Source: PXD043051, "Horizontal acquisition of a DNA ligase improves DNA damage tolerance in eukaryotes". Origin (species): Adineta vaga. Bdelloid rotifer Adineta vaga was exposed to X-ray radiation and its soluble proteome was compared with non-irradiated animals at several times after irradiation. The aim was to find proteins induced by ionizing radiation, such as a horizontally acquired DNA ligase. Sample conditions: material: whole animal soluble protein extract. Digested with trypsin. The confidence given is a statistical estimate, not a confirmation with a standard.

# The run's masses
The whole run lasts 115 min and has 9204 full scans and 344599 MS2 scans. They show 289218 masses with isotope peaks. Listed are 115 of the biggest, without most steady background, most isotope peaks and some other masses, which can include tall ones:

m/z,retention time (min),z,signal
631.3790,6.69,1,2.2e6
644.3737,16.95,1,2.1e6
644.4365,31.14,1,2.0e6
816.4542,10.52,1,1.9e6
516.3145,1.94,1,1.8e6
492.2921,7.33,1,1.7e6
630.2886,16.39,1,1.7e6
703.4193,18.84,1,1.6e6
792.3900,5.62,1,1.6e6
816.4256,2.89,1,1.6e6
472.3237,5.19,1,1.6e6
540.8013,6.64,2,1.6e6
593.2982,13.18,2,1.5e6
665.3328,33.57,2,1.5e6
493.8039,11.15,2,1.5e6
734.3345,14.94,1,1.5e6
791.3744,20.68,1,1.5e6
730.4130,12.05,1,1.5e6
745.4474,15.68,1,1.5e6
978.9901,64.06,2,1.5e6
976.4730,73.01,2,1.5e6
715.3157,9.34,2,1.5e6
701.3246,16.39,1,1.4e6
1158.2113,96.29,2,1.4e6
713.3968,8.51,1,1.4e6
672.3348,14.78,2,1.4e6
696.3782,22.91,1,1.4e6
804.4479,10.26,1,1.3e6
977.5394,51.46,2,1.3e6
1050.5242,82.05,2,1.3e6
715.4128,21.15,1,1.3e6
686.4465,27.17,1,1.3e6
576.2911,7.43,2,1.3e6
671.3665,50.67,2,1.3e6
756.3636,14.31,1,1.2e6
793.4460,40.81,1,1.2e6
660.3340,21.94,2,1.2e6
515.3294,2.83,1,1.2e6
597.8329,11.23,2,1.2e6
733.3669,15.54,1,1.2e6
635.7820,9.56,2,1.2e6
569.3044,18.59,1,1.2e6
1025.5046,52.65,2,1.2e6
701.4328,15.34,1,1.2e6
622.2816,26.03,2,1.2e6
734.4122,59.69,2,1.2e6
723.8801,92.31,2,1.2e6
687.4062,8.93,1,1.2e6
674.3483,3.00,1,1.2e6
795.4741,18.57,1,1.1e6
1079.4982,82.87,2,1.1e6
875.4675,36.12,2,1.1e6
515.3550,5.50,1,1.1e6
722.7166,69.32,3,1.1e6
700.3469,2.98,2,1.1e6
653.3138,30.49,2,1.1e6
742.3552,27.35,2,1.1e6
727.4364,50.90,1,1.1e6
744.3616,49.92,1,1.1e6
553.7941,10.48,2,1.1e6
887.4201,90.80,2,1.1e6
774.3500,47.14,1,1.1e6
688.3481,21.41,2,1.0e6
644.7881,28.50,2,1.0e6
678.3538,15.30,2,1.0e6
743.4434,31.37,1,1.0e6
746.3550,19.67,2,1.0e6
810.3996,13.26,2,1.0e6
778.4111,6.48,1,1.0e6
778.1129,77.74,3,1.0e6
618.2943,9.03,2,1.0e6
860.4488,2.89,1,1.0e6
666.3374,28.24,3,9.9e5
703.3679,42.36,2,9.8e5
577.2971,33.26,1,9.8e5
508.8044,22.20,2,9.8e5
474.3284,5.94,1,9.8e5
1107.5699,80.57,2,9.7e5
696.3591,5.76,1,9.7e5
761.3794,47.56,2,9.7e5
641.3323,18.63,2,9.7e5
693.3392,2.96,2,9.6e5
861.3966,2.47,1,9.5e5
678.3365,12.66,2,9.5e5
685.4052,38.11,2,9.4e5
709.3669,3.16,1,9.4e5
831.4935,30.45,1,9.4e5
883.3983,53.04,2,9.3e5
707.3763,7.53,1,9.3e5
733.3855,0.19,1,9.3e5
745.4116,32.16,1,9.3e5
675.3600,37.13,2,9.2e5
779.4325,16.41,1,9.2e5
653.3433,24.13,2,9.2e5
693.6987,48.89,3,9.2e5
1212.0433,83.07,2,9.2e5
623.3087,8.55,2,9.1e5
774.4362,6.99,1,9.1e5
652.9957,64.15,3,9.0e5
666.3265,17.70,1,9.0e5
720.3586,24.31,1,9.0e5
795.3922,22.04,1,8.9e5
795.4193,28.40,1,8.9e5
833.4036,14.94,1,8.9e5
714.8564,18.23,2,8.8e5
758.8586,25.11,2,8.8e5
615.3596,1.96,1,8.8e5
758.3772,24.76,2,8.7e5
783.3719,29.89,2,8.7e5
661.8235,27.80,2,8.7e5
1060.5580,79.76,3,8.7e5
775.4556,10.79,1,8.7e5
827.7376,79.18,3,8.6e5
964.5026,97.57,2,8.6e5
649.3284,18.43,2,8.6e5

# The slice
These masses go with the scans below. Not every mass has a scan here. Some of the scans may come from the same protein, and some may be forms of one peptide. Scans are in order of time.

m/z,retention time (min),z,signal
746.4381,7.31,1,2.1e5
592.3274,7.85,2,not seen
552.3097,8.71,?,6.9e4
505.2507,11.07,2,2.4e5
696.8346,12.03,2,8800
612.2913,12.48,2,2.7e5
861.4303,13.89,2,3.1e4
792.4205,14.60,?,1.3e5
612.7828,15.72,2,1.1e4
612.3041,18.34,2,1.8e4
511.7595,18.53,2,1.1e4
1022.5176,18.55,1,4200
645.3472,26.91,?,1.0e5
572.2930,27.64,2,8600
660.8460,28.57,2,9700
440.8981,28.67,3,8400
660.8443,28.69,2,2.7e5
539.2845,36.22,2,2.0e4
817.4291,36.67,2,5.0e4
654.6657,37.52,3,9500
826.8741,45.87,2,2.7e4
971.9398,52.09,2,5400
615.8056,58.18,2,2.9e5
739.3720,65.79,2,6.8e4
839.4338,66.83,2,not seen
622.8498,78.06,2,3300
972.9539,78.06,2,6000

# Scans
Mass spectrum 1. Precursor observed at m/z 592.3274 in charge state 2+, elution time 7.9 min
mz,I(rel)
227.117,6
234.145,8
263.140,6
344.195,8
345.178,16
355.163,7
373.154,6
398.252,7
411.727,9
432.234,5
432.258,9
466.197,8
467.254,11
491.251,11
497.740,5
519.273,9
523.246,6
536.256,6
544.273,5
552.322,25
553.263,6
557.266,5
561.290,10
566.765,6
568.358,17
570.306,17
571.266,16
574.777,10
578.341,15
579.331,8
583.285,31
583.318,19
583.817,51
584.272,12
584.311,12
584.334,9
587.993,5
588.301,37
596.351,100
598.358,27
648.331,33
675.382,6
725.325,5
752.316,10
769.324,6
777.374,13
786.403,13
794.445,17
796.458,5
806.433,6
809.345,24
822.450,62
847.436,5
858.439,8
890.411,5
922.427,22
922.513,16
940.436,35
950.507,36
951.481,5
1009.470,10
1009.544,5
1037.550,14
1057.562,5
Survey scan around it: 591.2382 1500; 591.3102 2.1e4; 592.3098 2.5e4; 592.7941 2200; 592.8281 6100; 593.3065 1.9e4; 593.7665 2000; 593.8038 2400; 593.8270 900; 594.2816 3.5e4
Ions assigned:
234.15	y2
344.20	y3-H2O
345.18	y6++
355.16	PEQ internal
398.25	b4
411.73	b8++
491.25	y4
519.27	b10++
553.26	PTPEQ internal
568.36	a6
578.34	b6-H2O
579.33	b6-NH3
583.32	p-H2O++
583.82	p-NH3++
588.30	y5
596.35	b6
786.40	y7
822.45	b8
922.51	a9
950.51	b9
1009.54	y10-H2O
1037.55	b10
Proposed peptide: RGLAPTPEQSK [secure]
Probable second peptide in the scan: SRYESEGLSR, 2+, precursor 592.29. Ions: y4 432.26, y6 648.33, y7 777.37, b7 809.35, b8 922.43, y8 940.44

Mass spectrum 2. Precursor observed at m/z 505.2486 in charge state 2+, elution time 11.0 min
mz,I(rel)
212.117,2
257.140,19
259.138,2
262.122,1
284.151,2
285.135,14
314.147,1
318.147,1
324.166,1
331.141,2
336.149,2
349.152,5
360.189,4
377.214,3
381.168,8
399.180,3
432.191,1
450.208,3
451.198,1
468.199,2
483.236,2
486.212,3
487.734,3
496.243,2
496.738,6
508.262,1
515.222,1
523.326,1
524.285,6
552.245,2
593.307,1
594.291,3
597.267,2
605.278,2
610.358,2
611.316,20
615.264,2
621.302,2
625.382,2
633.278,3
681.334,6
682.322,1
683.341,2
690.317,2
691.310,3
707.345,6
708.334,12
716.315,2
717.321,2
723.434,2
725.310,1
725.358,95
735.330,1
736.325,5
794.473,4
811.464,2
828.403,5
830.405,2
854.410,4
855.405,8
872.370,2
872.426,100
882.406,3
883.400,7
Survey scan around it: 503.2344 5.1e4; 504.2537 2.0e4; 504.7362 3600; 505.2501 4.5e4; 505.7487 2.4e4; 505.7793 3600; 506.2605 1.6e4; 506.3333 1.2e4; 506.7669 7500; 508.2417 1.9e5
Ions assigned:
257.14	a2
259.14	y2-NH3
285.14	b2
331.14	FNS-H2O internal
349.15	FNS internal
360.19	y3-NH3
377.21	y3
381.17	b3-H2O
399.18	b3
468.20	b4-H2O
486.21	b4
496.24	p-H2O++
496.74	p-NH3++
524.29	y4
593.31	y5-H2O
594.29	y5-NH3
611.32	y5
615.26	b5-H2O
633.28	b5
707.35	y6-H2O
708.33	y6-NH3
716.32	b6-H2O
725.36	y6
854.41	y7-H2O
855.41	y7-NH3
872.43	y7
Proposed peptide: HFNSFTTR [secure]

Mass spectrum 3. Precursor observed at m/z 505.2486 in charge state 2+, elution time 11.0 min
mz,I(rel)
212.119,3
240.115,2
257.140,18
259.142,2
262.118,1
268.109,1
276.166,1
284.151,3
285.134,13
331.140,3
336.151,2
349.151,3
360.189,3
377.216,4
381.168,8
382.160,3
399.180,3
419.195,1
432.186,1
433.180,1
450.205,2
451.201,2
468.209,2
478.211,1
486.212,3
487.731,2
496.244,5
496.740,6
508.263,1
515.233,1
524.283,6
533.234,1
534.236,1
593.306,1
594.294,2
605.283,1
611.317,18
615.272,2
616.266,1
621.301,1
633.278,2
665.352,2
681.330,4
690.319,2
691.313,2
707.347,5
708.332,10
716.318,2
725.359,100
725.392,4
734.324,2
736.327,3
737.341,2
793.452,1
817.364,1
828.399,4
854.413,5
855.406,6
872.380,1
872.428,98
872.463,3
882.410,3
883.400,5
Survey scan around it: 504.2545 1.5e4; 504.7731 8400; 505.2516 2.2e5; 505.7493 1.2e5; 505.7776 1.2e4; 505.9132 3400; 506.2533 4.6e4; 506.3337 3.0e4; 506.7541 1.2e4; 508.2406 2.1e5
The same precursor as scan 2 and at about the same time. Recurring here: scan 2's b3, b4, b5, y3, y4, y5, y6 and y7.
Ions assigned:
257.14	a2
259.14	y2-NH3
262.12	FN internal
276.17	y2
285.13	b2
331.14	FNS-H2O internal
349.15	FNS internal
360.19	y3-NH3
377.22	y3
381.17	b3-H2O
399.18	b3
486.21	b4
496.24	p-H2O++
496.74	p-NH3++
524.28	y4
593.31	y5-H2O
594.29	y5-NH3
605.28	a5
611.32	y5
615.27	b5-H2O
633.28	b5
707.35	y6-H2O
708.33	y6-NH3
716.32	b6-H2O
725.36	y6
734.32	b6
817.36	b7-H2O
854.41	y7-H2O
855.41	y7-NH3
872.43	y7
Proposed peptide: HFNSFTTR [secure]

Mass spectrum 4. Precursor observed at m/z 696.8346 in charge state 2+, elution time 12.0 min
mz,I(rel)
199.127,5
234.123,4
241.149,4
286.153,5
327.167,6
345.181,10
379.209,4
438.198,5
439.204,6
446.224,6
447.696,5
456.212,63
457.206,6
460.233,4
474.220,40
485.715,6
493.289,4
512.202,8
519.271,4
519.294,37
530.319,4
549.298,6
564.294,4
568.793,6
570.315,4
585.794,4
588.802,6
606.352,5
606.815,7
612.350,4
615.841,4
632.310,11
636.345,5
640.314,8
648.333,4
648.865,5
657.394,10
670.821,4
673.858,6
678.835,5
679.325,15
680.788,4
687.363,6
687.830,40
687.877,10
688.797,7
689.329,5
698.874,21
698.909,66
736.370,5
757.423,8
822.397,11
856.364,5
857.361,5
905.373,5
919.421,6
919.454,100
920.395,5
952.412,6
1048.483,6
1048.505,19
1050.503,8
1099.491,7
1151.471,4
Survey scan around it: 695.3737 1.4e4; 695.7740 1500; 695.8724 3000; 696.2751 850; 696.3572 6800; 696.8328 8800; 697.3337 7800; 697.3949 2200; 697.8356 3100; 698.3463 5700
Ions assigned:
327.17	b3-H2O
345.18	b3
446.22	a4
456.21	b4-H2O
460.23	y8++
474.22	b4
519.29	y4
588.80	y10++
632.31	y11++
648.33	y5
687.83	p-H2O++
822.40	y7
856.36	b8-H2O
857.36	b8-NH3
919.45	y8
1048.51	y9
1099.49	b10
Proposed peptide: ESKEPSSEPQFK [secure]

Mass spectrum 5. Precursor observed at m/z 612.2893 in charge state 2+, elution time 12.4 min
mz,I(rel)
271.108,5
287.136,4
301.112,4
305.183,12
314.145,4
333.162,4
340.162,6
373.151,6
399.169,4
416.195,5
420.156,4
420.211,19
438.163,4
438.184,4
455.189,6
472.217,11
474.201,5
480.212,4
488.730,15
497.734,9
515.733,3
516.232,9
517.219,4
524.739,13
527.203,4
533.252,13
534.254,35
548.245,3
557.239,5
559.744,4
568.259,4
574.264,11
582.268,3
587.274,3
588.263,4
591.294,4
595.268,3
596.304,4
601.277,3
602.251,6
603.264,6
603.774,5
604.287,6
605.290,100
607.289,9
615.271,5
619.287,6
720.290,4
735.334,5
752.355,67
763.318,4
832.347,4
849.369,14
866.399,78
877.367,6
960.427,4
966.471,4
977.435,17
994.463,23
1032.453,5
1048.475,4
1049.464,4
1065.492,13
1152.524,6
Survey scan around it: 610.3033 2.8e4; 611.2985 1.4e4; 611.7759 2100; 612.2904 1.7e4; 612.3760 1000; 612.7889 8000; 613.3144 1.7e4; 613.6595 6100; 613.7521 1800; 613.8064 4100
Ions assigned:
287.14	SAQ internal
305.18	y3
314.15	AQN internal
340.16	b4-H2O
420.21	y4
455.19	b5-NH3
472.22	b5
488.73	y9-H2O++
497.73	y9++
524.74	y10-NH3++
533.25	y10++
534.25	y5
568.26	y11-NH3++
587.27	y6-H2O
588.26	y6-NH3
591.29	a6
601.28	b6-H2O
602.25	b6-NH3
603.77	p-NH3++
605.29	y6
619.29	b6
735.33	y7-NH3
752.36	y7
849.37	y8-NH3
866.40	y8
977.44	y9-NH3
994.46	y9
1048.48	y10-NH3
1065.49	y10
1152.52	y11
Proposed peptide: ASAQNFANDASK [secure]

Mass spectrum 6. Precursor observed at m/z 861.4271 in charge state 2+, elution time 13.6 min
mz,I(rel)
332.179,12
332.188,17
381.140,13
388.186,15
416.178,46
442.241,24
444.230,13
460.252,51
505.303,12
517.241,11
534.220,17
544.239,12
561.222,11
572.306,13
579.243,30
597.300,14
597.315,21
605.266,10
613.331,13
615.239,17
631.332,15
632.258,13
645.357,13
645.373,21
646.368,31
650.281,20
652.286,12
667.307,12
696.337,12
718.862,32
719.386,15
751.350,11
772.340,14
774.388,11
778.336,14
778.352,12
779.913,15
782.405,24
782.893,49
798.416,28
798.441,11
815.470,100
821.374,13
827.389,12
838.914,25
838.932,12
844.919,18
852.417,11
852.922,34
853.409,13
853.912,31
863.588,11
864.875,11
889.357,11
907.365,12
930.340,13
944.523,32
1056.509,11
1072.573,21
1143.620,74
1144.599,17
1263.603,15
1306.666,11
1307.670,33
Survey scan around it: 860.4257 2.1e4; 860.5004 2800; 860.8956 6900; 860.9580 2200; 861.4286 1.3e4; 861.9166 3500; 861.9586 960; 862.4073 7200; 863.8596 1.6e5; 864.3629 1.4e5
Ions assigned:
332.19	y3
388.19	a4
416.18	b4
442.24	y4-H2O
460.25	y4
561.22	b5-H2O
572.31	y10++
579.24	b5
632.26	b6-H2O
645.37	y5
650.28	b6
778.34	b7
782.41	y13++
798.44	y7-NH3
815.47	y7
852.42	p-H2O++
852.92	p-NH3++
889.36	b8-H2O
907.37	b8
944.52	y8
1072.57	y9
1143.62	y10
1306.67	y11
Proposed peptide: TGQEYAQEGLK[Carbamidomethyl]QGQK [probable]

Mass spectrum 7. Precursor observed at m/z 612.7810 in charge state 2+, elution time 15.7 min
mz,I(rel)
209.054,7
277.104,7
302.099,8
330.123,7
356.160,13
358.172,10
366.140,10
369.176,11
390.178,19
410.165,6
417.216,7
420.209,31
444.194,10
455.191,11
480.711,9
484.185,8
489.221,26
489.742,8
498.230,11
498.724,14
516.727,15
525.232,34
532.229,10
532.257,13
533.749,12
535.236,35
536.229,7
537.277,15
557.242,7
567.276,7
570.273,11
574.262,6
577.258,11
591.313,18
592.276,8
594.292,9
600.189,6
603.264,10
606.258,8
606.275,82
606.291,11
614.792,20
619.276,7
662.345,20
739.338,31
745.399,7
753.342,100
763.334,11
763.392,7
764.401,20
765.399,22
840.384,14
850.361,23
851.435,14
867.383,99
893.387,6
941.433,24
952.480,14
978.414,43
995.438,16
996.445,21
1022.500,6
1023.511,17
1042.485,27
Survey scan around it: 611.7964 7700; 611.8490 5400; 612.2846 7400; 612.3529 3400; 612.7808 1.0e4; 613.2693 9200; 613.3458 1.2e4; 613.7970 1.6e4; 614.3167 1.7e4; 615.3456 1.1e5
Compared with scan 5, this peptide measures about 0.98 Da heavier. Shared peaks include that scan's b6 and y4. Shifted by that mass: that scan's y5 to 535.24, y6 to 606.28, y7 to 753.34, y8 to 867.38, y9 to 995.44.
Ions assigned:
302.10	AN[Deamidated]D internal
358.17	b4
390.18	QNF internal
420.21	y4
455.19	b5-NH3
489.22	y9-H2O++
498.23	y9++
525.23	y10-NH3++
533.75	y10++
535.24	y5
577.26	y11++
606.28	y6
619.28	b6
753.34	y7
850.36	y8-NH3
867.38	y8
978.41	y9-NH3
995.44	y9
Proposed peptide: ASAQNFAN[Deamidated]DASK [secure]

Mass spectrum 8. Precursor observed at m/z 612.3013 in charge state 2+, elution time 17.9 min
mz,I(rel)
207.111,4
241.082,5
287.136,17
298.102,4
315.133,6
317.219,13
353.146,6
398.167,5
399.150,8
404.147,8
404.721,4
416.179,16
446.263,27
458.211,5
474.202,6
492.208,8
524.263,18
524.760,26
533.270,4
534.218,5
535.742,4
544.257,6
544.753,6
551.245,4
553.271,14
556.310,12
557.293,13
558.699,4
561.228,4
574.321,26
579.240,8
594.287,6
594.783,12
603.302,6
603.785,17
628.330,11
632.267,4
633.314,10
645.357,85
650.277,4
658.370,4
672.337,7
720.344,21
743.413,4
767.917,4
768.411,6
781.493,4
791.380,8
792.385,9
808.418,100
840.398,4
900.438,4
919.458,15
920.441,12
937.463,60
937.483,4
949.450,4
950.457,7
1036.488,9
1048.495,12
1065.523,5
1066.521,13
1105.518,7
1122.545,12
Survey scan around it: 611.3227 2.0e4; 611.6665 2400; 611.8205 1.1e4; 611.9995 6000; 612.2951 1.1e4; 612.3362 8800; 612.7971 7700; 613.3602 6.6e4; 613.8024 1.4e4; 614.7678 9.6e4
Compared with scan 6, the neutral mass is about 498.25 Da lighter. Recurring here: scan 6's b4, b5 and b6. Shifted by that mass: that scan's y7 to 317.22 (y3 here), y8 to 446.26 (y4 here), y9 to 574.32 (y5 here), y10 to 645.36 (y6 here), y11 to 808.42 (y7 here).
Ions assigned:
287.14	b3
315.13	GQE internal
317.22	y3
398.17	b4-H2O
399.15	b4-NH3
416.18	b4
446.26	y4
492.21	QEYA internal
524.26	y9-H2O++
533.27	y9++
551.25	a5
556.31	y5-H2O
557.29	y5-NH3
561.23	b5-H2O
574.32	y5
579.24	b5
603.30	p-H2O++
603.79	p-NH3++
628.33	y6-NH3
632.27	b6-H2O
645.36	y6
650.28	b6
808.42	y7
919.46	y8-H2O
920.44	y8-NH3
937.46	y8
1048.50	y9-NH3
1065.52	y9
1105.52	y10-NH3
1122.55	y10
Proposed peptide: TGQEYAQEGLK [secure]

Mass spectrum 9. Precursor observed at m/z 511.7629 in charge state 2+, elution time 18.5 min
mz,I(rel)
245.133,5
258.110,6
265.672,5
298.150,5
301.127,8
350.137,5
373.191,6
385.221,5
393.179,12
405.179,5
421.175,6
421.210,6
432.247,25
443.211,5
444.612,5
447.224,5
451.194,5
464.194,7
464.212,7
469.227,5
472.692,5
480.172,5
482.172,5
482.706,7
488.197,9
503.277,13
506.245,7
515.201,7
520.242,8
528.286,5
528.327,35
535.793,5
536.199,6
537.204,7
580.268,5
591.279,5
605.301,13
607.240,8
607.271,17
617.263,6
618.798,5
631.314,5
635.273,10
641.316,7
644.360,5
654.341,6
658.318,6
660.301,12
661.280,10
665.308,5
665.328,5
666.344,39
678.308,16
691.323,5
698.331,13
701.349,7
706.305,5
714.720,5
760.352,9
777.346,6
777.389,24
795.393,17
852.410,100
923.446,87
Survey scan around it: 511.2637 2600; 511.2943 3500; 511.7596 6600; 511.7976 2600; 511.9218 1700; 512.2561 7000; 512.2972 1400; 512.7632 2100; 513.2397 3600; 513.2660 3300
Ions assigned:
258.11	AGE internal
350.14	GEY internal
421.18	AGEY internal
432.25	y4
503.28	y5
520.24	b5
591.28	b6
666.34	y6
678.31	a7
706.31	b7
777.39	y7-H2O
795.39	y7
852.41	y8
923.45	y9
Proposed peptide: VAGEYADVAK [secure]

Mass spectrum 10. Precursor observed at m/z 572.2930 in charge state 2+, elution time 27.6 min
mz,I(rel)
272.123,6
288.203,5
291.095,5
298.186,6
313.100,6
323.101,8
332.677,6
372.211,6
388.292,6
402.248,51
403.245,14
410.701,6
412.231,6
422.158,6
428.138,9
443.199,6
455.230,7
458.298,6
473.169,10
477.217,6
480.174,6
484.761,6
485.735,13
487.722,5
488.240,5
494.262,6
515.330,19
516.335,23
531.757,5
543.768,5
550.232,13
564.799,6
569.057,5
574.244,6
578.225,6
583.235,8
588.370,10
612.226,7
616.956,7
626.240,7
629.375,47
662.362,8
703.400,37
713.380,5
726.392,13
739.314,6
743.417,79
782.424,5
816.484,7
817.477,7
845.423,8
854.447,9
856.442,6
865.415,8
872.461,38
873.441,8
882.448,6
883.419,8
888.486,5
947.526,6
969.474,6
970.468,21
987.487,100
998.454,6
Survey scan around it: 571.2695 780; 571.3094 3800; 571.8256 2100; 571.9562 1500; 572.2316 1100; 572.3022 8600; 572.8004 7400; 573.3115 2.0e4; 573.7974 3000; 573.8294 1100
Ions assigned:
272.12	b3
288.20	y2
372.21	y6++
402.25	y3
485.74	y8-NH3++
515.33	y4
612.23	b6-NH3
629.38	y5
726.39	y6-NH3
743.42	y6
854.45	y7-H2O
872.46	y7
969.47	b9
970.47	y8-NH3
987.49	y8
Proposed peptide: GVDENNINLR [secure]

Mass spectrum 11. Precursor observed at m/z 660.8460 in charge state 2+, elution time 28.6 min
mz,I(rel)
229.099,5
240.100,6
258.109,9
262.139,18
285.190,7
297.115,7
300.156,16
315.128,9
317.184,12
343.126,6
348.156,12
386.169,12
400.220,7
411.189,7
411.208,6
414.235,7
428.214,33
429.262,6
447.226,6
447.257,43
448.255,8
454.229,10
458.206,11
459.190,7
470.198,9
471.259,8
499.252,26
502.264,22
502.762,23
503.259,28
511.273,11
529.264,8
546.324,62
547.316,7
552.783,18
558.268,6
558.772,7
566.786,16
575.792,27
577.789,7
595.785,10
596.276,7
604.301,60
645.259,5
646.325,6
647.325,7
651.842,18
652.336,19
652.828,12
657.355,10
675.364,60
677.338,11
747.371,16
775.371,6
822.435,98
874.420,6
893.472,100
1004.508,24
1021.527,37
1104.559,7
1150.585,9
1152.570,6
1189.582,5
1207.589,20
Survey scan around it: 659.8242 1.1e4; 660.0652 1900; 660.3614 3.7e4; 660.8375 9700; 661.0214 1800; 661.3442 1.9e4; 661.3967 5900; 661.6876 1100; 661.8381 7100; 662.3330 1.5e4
Ions assigned:
240.10	EQ-H2O internal
258.11	EQ internal
262.14	y2
285.19	VGK internal
300.16	b3
315.13	GEQ internal
348.16	AFE internal
386.17	GEQA internal
400.22	a4
411.19	b4-NH3
414.24	EVGK internal
428.21	b4
447.23	AFEV internal
447.26	y4
471.26	a5
499.25	b5
502.26	y9-H2O++
502.76	y9-NH3++
511.27	y9++
546.32	y5
566.79	y10-H2O++
575.79	y10++
595.79	y11-NH3++
604.30	y11++
646.33	b6
651.84	p-H2O++
652.34	p-NH3++
657.36	y6-H2O
675.36	y6
747.37	a7
775.37	b7
822.44	y7
874.42	b8
893.47	y8
1004.51	y9-NH3
1021.53	y9
1150.59	y10
1189.58	y11-H2O
1207.59	y11
Proposed peptide: LGEQAFEVGKDK [secure]

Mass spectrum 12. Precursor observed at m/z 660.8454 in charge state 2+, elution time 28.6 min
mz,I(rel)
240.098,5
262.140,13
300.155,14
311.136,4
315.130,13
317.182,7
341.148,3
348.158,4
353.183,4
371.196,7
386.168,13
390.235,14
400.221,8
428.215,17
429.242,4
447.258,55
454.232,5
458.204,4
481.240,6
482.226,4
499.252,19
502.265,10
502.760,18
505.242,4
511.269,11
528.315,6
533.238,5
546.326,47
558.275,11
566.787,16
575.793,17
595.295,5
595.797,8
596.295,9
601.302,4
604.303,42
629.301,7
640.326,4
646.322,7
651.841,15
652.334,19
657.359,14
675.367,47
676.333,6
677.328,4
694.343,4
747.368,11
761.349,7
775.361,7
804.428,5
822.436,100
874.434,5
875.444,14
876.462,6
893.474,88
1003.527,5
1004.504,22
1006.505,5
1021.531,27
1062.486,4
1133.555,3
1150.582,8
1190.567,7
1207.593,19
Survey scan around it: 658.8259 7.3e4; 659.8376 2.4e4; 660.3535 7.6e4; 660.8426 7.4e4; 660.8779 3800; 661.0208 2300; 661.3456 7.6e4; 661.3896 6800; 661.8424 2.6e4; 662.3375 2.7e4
The same precursor as scan 11 and at about the same time. The peaks in common include scan 11's y7, y8, y9, y9++, y10, y10++, y11 and y11++.
Ions assigned:
262.14	y2
300.16	b3
315.13	GEQ internal
348.16	AFE internal
386.17	GEQA internal
390.24	y3
400.22	a4
428.22	b4
429.24	y4-H2O
447.26	y4
481.24	b5-H2O
482.23	b5-NH3
499.25	b5
502.27	y9-H2O++
502.76	y9-NH3++
511.27	y9++
528.32	y5-H2O
546.33	y5
566.79	y10-H2O++
575.79	y10++
595.30	y11-H2O++
604.30	y11++
646.32	b6
651.84	p-H2O++
652.33	p-NH3++
657.36	y6-H2O
675.37	y6
747.37	a7
775.36	b7
804.43	y7-H2O
822.44	y7
874.43	b8
893.47	y8
1003.53	y9-H2O
1004.50	y9-NH3
1021.53	y9
1133.56	y10-NH3
1150.58	y10
1190.57	y11-NH3
1207.59	y11
Proposed peptide: LGEQAFEVGKDK [secure]

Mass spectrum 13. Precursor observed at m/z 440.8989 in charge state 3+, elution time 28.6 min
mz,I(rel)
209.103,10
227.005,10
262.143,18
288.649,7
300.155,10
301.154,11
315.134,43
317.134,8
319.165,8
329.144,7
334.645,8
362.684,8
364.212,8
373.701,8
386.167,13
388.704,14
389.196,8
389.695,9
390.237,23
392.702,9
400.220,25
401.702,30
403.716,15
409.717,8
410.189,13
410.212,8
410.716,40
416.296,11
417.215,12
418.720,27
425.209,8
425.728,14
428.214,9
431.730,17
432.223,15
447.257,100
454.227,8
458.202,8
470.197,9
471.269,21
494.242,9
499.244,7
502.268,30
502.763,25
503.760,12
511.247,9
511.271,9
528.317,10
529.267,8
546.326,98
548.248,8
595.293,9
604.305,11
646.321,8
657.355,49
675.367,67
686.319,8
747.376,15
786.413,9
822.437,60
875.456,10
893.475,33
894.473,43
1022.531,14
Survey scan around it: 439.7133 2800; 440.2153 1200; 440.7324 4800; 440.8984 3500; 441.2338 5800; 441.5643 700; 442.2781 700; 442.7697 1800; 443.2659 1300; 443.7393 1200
The same neutral mass as scan 12, in a different charge state and at about the same time. Recurring here: that scan's y3, y4, y5, y6, y7, y8, y9++ and y11++.
Ions assigned:
262.14	y2
300.16	b3
301.15	GKD internal
329.14	EQA internal
386.17	GEQA internal
390.24	y3
400.22	a4
428.21	b4
447.26	y4
502.27	y9-H2O++
502.76	y9-NH3++
511.27	y9++
528.32	y5-H2O
546.33	y5
595.29	y11-H2O++
604.31	y11++
646.32	b6
657.36	y6-H2O
675.37	y6
822.44	y7
875.46	y8-H2O
893.48	y8
Proposed peptide: LGEQAFEVGKDK [secure]

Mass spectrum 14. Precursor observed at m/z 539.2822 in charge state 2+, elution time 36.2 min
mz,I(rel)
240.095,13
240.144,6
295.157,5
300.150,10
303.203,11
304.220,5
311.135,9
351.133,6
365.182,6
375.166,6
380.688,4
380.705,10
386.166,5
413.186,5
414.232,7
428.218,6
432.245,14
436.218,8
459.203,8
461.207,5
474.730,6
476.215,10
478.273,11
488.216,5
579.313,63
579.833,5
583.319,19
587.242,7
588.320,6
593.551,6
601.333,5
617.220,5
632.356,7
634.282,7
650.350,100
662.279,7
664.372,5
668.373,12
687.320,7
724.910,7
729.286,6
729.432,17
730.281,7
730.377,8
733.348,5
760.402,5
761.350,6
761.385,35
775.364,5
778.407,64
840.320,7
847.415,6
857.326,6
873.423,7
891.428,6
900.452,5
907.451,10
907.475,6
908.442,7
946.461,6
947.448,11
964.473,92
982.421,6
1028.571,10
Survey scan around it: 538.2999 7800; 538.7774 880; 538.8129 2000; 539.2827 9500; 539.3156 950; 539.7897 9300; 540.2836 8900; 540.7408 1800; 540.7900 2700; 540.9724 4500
Against scan 13, the neutral mass is about 243.13 Da lighter. The peaks in common include scan 13's b4. Shifted by that mass: that scan's y5 to 303.20 (y3 here), y6 to 432.25 (y4 here), y7 to 579.31 (y5 here), y8 to 650.35 (y6 here).
Ions assigned:
303.20	y3
380.71	y7-H2O++
386.17	GEQA internal
414.23	y4-H2O
428.22	b4
432.25	y4
476.22	EQAF internal
579.31	y5
650.35	y6
760.40	y7-H2O
761.39	y7-NH3
775.36	b7
778.41	y7
907.45	y8
946.46	y9-H2O
947.45	y9-NH3
964.47	y9
Proposed peptide: LGEQAFEVGK [secure]

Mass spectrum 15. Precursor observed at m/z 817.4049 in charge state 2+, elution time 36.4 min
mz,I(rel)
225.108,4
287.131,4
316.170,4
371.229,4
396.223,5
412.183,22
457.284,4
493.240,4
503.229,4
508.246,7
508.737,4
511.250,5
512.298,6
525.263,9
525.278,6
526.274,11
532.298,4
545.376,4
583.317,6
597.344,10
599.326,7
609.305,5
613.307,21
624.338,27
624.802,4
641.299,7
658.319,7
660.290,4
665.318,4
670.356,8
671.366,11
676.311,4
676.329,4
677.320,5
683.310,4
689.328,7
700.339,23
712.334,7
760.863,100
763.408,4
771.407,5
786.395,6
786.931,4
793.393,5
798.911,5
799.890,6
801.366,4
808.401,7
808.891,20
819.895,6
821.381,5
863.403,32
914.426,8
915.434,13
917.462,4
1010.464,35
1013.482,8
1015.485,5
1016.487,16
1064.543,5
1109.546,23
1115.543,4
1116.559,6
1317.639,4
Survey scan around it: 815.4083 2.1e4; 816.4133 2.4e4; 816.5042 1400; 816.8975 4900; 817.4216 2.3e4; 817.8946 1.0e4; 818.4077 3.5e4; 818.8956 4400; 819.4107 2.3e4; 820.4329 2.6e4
Ions assigned:
396.22	b4
412.18	PANE internal
508.25	b5-NH3
511.25	PANEV internal
525.26	b5
526.27	y4
613.31	y5
624.34	b6
658.32	PANEVF internal
683.31	y6-NH3
700.34	y6
712.33	y12++
760.86	y13++
771.41	b7
808.40	p-H2O++
808.89	p-NH3++
863.40	y7
1010.46	y8
1109.55	y9
Proposed peptide: LPANEVFYSSHVDR [secure]

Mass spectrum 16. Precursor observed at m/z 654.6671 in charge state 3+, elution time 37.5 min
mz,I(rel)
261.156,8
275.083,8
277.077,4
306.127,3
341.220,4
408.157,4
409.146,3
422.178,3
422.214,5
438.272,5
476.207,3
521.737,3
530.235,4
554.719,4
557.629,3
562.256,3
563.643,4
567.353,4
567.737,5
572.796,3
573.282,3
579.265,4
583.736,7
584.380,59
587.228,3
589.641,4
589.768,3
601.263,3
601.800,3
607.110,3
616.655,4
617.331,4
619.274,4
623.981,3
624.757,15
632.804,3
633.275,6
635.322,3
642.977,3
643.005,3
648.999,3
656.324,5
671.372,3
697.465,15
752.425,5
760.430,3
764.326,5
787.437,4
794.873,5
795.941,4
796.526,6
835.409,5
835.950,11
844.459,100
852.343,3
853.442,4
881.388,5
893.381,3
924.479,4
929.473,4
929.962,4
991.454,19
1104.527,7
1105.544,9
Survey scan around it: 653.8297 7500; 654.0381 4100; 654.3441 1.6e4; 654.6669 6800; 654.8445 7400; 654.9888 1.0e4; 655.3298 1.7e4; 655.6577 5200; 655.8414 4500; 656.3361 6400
Ions assigned: none made
Proposed peptide: unidentified

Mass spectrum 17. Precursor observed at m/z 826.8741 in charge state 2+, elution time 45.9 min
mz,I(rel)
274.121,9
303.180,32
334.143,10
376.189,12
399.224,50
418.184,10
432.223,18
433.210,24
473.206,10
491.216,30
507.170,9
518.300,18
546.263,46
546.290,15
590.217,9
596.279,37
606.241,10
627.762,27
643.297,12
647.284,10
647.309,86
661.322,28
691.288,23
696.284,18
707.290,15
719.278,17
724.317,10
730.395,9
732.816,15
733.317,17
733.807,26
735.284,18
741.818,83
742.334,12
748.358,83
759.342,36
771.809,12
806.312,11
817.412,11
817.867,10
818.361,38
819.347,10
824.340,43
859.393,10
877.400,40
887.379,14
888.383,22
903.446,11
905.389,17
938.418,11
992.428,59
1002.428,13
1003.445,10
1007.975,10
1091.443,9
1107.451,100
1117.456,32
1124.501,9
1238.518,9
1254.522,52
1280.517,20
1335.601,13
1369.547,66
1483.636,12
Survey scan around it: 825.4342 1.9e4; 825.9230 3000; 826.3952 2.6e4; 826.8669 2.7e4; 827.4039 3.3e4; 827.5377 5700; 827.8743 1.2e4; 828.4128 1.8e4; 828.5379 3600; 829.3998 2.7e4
Ions assigned:
303.18	y2
376.19	LDF internal
399.22	b4
432.22	y3
491.22	LDFD internal
507.17	FDDE internal
518.30	a5
546.26	y4
546.29	b5
627.76	y10++
647.31	y5
661.32	b6
732.82	y12-H2O++
733.32	y12-H2O++ M+1
741.82	y12++
748.36	y6
817.87	p-H2O++
818.36	p-NH3++
859.39	y7-H2O
877.40	y7
887.38	b8-H2O
905.39	b8
992.43	y8
1107.45	y9
1254.52	y10
1369.55	y11
Proposed peptide: AVLDFDDETTNEQR [favoured]

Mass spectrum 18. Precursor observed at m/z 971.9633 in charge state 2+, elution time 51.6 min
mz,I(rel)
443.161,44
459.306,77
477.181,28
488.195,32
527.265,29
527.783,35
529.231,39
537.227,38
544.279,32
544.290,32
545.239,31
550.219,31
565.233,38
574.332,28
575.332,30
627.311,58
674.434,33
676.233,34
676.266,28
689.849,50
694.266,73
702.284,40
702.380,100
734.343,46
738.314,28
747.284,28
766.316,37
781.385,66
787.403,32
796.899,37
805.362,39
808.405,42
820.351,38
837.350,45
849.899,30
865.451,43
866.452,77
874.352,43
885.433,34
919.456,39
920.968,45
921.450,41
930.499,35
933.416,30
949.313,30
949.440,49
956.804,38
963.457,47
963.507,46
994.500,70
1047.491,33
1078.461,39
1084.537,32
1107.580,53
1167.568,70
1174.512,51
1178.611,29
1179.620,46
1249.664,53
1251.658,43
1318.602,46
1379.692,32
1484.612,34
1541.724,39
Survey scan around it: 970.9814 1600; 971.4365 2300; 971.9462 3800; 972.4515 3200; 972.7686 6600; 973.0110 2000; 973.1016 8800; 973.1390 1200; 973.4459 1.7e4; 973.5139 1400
Ions assigned:
459.31	y4
537.23	a6
565.23	b6
574.33	y5
676.27	b7-H2O
689.85	y13++
694.27	b7
702.38	y7
747.28	b8-H2O
865.45	y8
919.46	y18-H2O++
949.44	b10
963.46	p-NH3++
994.50	y9
1078.46	b11
1107.58	y10
1178.61	y11
1249.66	y12
1484.61	b15
Proposed peptide: SGADAYEAALEYGADGVKR [secure]

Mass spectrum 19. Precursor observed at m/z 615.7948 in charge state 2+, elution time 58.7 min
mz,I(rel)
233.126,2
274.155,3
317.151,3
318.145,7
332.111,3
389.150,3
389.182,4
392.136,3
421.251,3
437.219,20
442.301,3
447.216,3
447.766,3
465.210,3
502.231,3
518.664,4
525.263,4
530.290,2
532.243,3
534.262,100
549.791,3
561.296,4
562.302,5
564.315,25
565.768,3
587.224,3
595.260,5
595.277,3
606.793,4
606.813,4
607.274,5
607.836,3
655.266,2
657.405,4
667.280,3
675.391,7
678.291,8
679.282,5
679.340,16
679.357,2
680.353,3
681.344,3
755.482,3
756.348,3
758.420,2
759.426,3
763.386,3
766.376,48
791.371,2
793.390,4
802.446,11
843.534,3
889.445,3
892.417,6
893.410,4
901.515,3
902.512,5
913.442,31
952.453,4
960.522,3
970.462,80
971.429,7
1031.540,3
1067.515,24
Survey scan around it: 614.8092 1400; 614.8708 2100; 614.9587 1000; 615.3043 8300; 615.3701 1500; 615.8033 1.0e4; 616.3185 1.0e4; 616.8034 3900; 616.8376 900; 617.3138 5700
Ions assigned:
233.13	a2
318.15	b3
332.11	SDE internal
389.18	PGFS internal
437.22	a4
465.21	b4
534.26	y9++
564.32	y4
606.79	p-H2O++
607.27	p-NH3++
679.34	y5
766.38	y6
913.44	y7
952.45	y8-H2O
970.46	y8
1067.52	y9
Proposed peptide: YPGFSDEFIR [secure]

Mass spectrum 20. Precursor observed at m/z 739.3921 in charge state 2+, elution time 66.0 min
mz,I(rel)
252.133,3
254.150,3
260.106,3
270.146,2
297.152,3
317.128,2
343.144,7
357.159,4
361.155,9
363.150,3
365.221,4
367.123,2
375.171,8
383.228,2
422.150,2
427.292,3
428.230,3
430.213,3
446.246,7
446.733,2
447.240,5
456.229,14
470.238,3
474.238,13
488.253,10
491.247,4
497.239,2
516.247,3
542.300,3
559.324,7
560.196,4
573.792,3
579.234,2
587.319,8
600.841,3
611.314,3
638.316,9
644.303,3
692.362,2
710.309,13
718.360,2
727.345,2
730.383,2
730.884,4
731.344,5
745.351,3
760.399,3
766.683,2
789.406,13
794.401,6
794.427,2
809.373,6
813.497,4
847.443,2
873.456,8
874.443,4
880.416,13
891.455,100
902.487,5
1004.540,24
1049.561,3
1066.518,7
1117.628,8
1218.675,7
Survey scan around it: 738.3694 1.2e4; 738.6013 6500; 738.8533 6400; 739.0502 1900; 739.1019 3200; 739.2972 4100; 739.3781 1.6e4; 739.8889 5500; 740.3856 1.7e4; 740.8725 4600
Ions assigned:
254.15	PGV internal
260.11	b2
343.14	b3-H2O
357.16	C[Carbamidomethyl]TI-H2O internal
361.16	b3
375.17	C[Carbamidomethyl]TI internal
446.25	a4
456.23	b4-H2O
474.24	b4
488.25	C[Carbamidomethyl]TIL internal
491.25	y4
516.25	PGVFD internal
559.32	y10++
587.32	b5
600.84	y11-H2O++
638.32	y5
644.30	PGVFDQ internal
730.38	p-H2O++
730.88	p-NH3++
794.40	y7
873.46	y8-H2O
874.44	y8-NH3
891.46	y8
1004.54	y9
1117.63	y10
1218.68	y11
Proposed peptide: VC[Carbamidomethyl]TILPGVFDQTK [secure]

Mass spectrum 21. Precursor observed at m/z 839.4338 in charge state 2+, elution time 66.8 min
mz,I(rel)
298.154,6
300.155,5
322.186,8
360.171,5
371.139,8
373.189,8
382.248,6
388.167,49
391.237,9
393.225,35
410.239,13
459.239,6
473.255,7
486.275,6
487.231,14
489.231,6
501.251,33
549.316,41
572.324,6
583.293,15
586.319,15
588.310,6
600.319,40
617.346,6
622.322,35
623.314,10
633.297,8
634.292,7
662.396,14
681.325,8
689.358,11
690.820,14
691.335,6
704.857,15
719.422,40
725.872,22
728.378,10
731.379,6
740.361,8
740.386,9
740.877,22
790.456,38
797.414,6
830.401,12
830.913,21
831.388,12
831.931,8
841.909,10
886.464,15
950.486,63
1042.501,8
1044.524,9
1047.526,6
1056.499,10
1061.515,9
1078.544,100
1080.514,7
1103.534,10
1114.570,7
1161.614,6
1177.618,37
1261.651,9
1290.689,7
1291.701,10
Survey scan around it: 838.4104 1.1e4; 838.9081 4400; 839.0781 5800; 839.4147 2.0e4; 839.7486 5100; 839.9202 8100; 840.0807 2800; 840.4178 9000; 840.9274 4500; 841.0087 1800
Ions assigned:
322.19	y2
360.17	a3
371.14	b3-NH3
373.19	C[Carbamidomethyl]LV internal
388.17	b3
393.23	y3
473.26	a4
487.23	NC[Carbamidomethyl]LV internal
501.25	b4
549.32	y5
572.32	a5
583.29	b5-NH3
600.32	b5
662.40	y6
719.42	y7
725.87	y13++
728.38	b6
790.46	y8
830.91	p-NH3++
950.49	y9
1061.52	y10-NH3
1078.54	y10
1177.62	y11
1290.69	y12
1291.70	y12 M+1
Proposed peptide: LNC[Carbamidomethyl]LVQC[Carbamidomethyl]AGIGVAFR [secure]

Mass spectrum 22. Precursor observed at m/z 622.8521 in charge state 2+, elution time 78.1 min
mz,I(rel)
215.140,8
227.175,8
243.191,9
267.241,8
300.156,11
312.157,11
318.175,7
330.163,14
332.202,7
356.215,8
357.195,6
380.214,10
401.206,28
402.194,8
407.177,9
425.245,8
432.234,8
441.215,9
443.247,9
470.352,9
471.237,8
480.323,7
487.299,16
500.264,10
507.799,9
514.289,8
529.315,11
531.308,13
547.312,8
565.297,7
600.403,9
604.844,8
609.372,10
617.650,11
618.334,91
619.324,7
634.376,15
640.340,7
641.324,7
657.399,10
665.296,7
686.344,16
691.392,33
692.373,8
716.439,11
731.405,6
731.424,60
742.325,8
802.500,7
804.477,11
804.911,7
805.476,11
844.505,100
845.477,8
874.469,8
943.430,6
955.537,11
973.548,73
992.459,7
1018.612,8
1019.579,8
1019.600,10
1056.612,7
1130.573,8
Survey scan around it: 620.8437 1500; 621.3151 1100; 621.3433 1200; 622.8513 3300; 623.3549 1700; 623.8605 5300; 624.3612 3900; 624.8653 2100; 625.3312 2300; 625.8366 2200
Ions assigned:
227.18	IL internal
300.16	GIE internal
357.20	WGI internal
401.21	b4
514.29	b5
531.31	y4
609.37	b6-H2O
618.33	y5
731.42	y6
844.51	y7
955.54	y8-H2O
973.55	y8
Proposed peptide: TGIEILSWGIR [probable]

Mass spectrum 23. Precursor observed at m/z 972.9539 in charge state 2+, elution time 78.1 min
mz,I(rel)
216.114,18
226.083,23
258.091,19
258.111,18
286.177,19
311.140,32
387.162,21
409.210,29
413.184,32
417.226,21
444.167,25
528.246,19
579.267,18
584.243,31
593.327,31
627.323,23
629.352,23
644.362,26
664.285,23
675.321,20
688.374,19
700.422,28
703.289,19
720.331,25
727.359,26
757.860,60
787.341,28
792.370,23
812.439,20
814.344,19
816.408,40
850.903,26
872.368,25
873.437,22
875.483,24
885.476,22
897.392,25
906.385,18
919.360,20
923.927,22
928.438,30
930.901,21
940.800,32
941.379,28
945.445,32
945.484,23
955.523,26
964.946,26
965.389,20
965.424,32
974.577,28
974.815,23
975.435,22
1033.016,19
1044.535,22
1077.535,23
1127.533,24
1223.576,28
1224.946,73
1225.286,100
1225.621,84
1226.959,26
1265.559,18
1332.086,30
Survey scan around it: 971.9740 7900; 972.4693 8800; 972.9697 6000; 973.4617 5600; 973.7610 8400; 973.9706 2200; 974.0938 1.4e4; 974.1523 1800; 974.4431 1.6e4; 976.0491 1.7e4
Ions assigned:
216.11	a2
644.36	y6
757.86	y15++
816.41	y8
850.90	y16++
873.44	y9
Proposed peptide: GWWPC[Carbamidomethyl]VDVAGGDPELTGK picked at isotope +1 [uncertain]

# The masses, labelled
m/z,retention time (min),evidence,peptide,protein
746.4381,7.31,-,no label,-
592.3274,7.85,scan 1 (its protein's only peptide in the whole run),RGLAPTPEQSK,Immunoglobulin-binding protein 1 (A0A814WYA1) (rests on one peptide)
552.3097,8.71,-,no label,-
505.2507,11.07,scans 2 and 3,HFNSFTTR,C2 domain-containing protein (A0A814MID7)
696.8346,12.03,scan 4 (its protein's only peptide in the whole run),ESKEPSSEPQFK,Protein CASC3 (A0A818UHR8) (rests on one peptide)
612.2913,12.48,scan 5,ASAQNFANDASK,Lea1-C (D4NWE1)
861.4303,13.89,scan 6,TGQEYAQEGLK[Carbamidomethyl]QGQK,Lea1-C (D4NWE1)
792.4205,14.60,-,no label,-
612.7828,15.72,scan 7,ASAQNFAN[Deamidated]DASK,Lea1-C (D4NWE1)
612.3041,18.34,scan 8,TGQEYAQEGLK,Lea1-C (D4NWE1)
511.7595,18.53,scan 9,VAGEYADVAK,Lea1-C (D4NWE1)
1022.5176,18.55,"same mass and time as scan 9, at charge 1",VAGEYADVAK,Lea1-C (D4NWE1)
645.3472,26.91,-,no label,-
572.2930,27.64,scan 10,GVDENNINLR,nicotinamidase (A0A815DMD0)
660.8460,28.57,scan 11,LGEQAFEVGKDK,Lea1-C (D4NWE1)
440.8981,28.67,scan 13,LGEQAFEVGKDK,Lea1-C (D4NWE1)
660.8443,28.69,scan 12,LGEQAFEVGKDK,Lea1-C (D4NWE1)
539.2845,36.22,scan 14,LGEQAFEVGK,Lea1-C (D4NWE1)
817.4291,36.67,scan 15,LPANEVFYSSHVDR,a variant or close relative of C2 domain-containing protein (A0A814MID7)
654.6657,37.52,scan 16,no label,-
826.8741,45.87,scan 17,AVLDFDDETTNEQR (uncertain),-
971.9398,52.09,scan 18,SGADAYEAALEYGADGVKR,Lea1-C (D4NWE1)
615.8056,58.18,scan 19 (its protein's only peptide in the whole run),YPGFSDEFIR,non-specific serine/threonine protein kinase (A0A818J773) (rests on one peptide)
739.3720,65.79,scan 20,VC[Carbamidomethyl]TILPGVFDQTK,Ketoreductase domain-containing protein (A0A815NJ08)
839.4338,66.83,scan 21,LNC[Carbamidomethyl]LVQC[Carbamidomethyl]AGIGVAFR,Ketoreductase domain-containing protein (A0A815NJ08)
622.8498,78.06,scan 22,TGIEILSWGIR,C2 domain-containing protein (A0A814MID7)
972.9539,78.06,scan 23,GWWPC[Carbamidomethyl]VDVAGGDPELTGK picked at isotope +1 (uncertain),"C2 domain-containing protein (A0A814MID7), if the peptide is right"

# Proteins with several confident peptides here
- Scans 2, 3, 15 and 22: 3 peptides of C2 domain-containing protein (EDS130_LOCUS18856, A0A814MID7, Adineta ricciae) or of its close relatives. Scan 23 may belong here too.
- Scans 5, 6, 7, 8, 9, 11, 12, 13, 14 and 18: 7 peptides of Lea1-C (D4NWE1, Adineta vaga). These scans cover residues 74-83, 95-133 and 144-162 of its 231 residues.
- Scans 20 and 21: 2 peptides of Ketoreductase domain-containing protein (EDS130_LOCUS17885, A0A815NJ08, Adineta ricciae). These scans cover residues 80-94 and 188-200 of its 257 residues.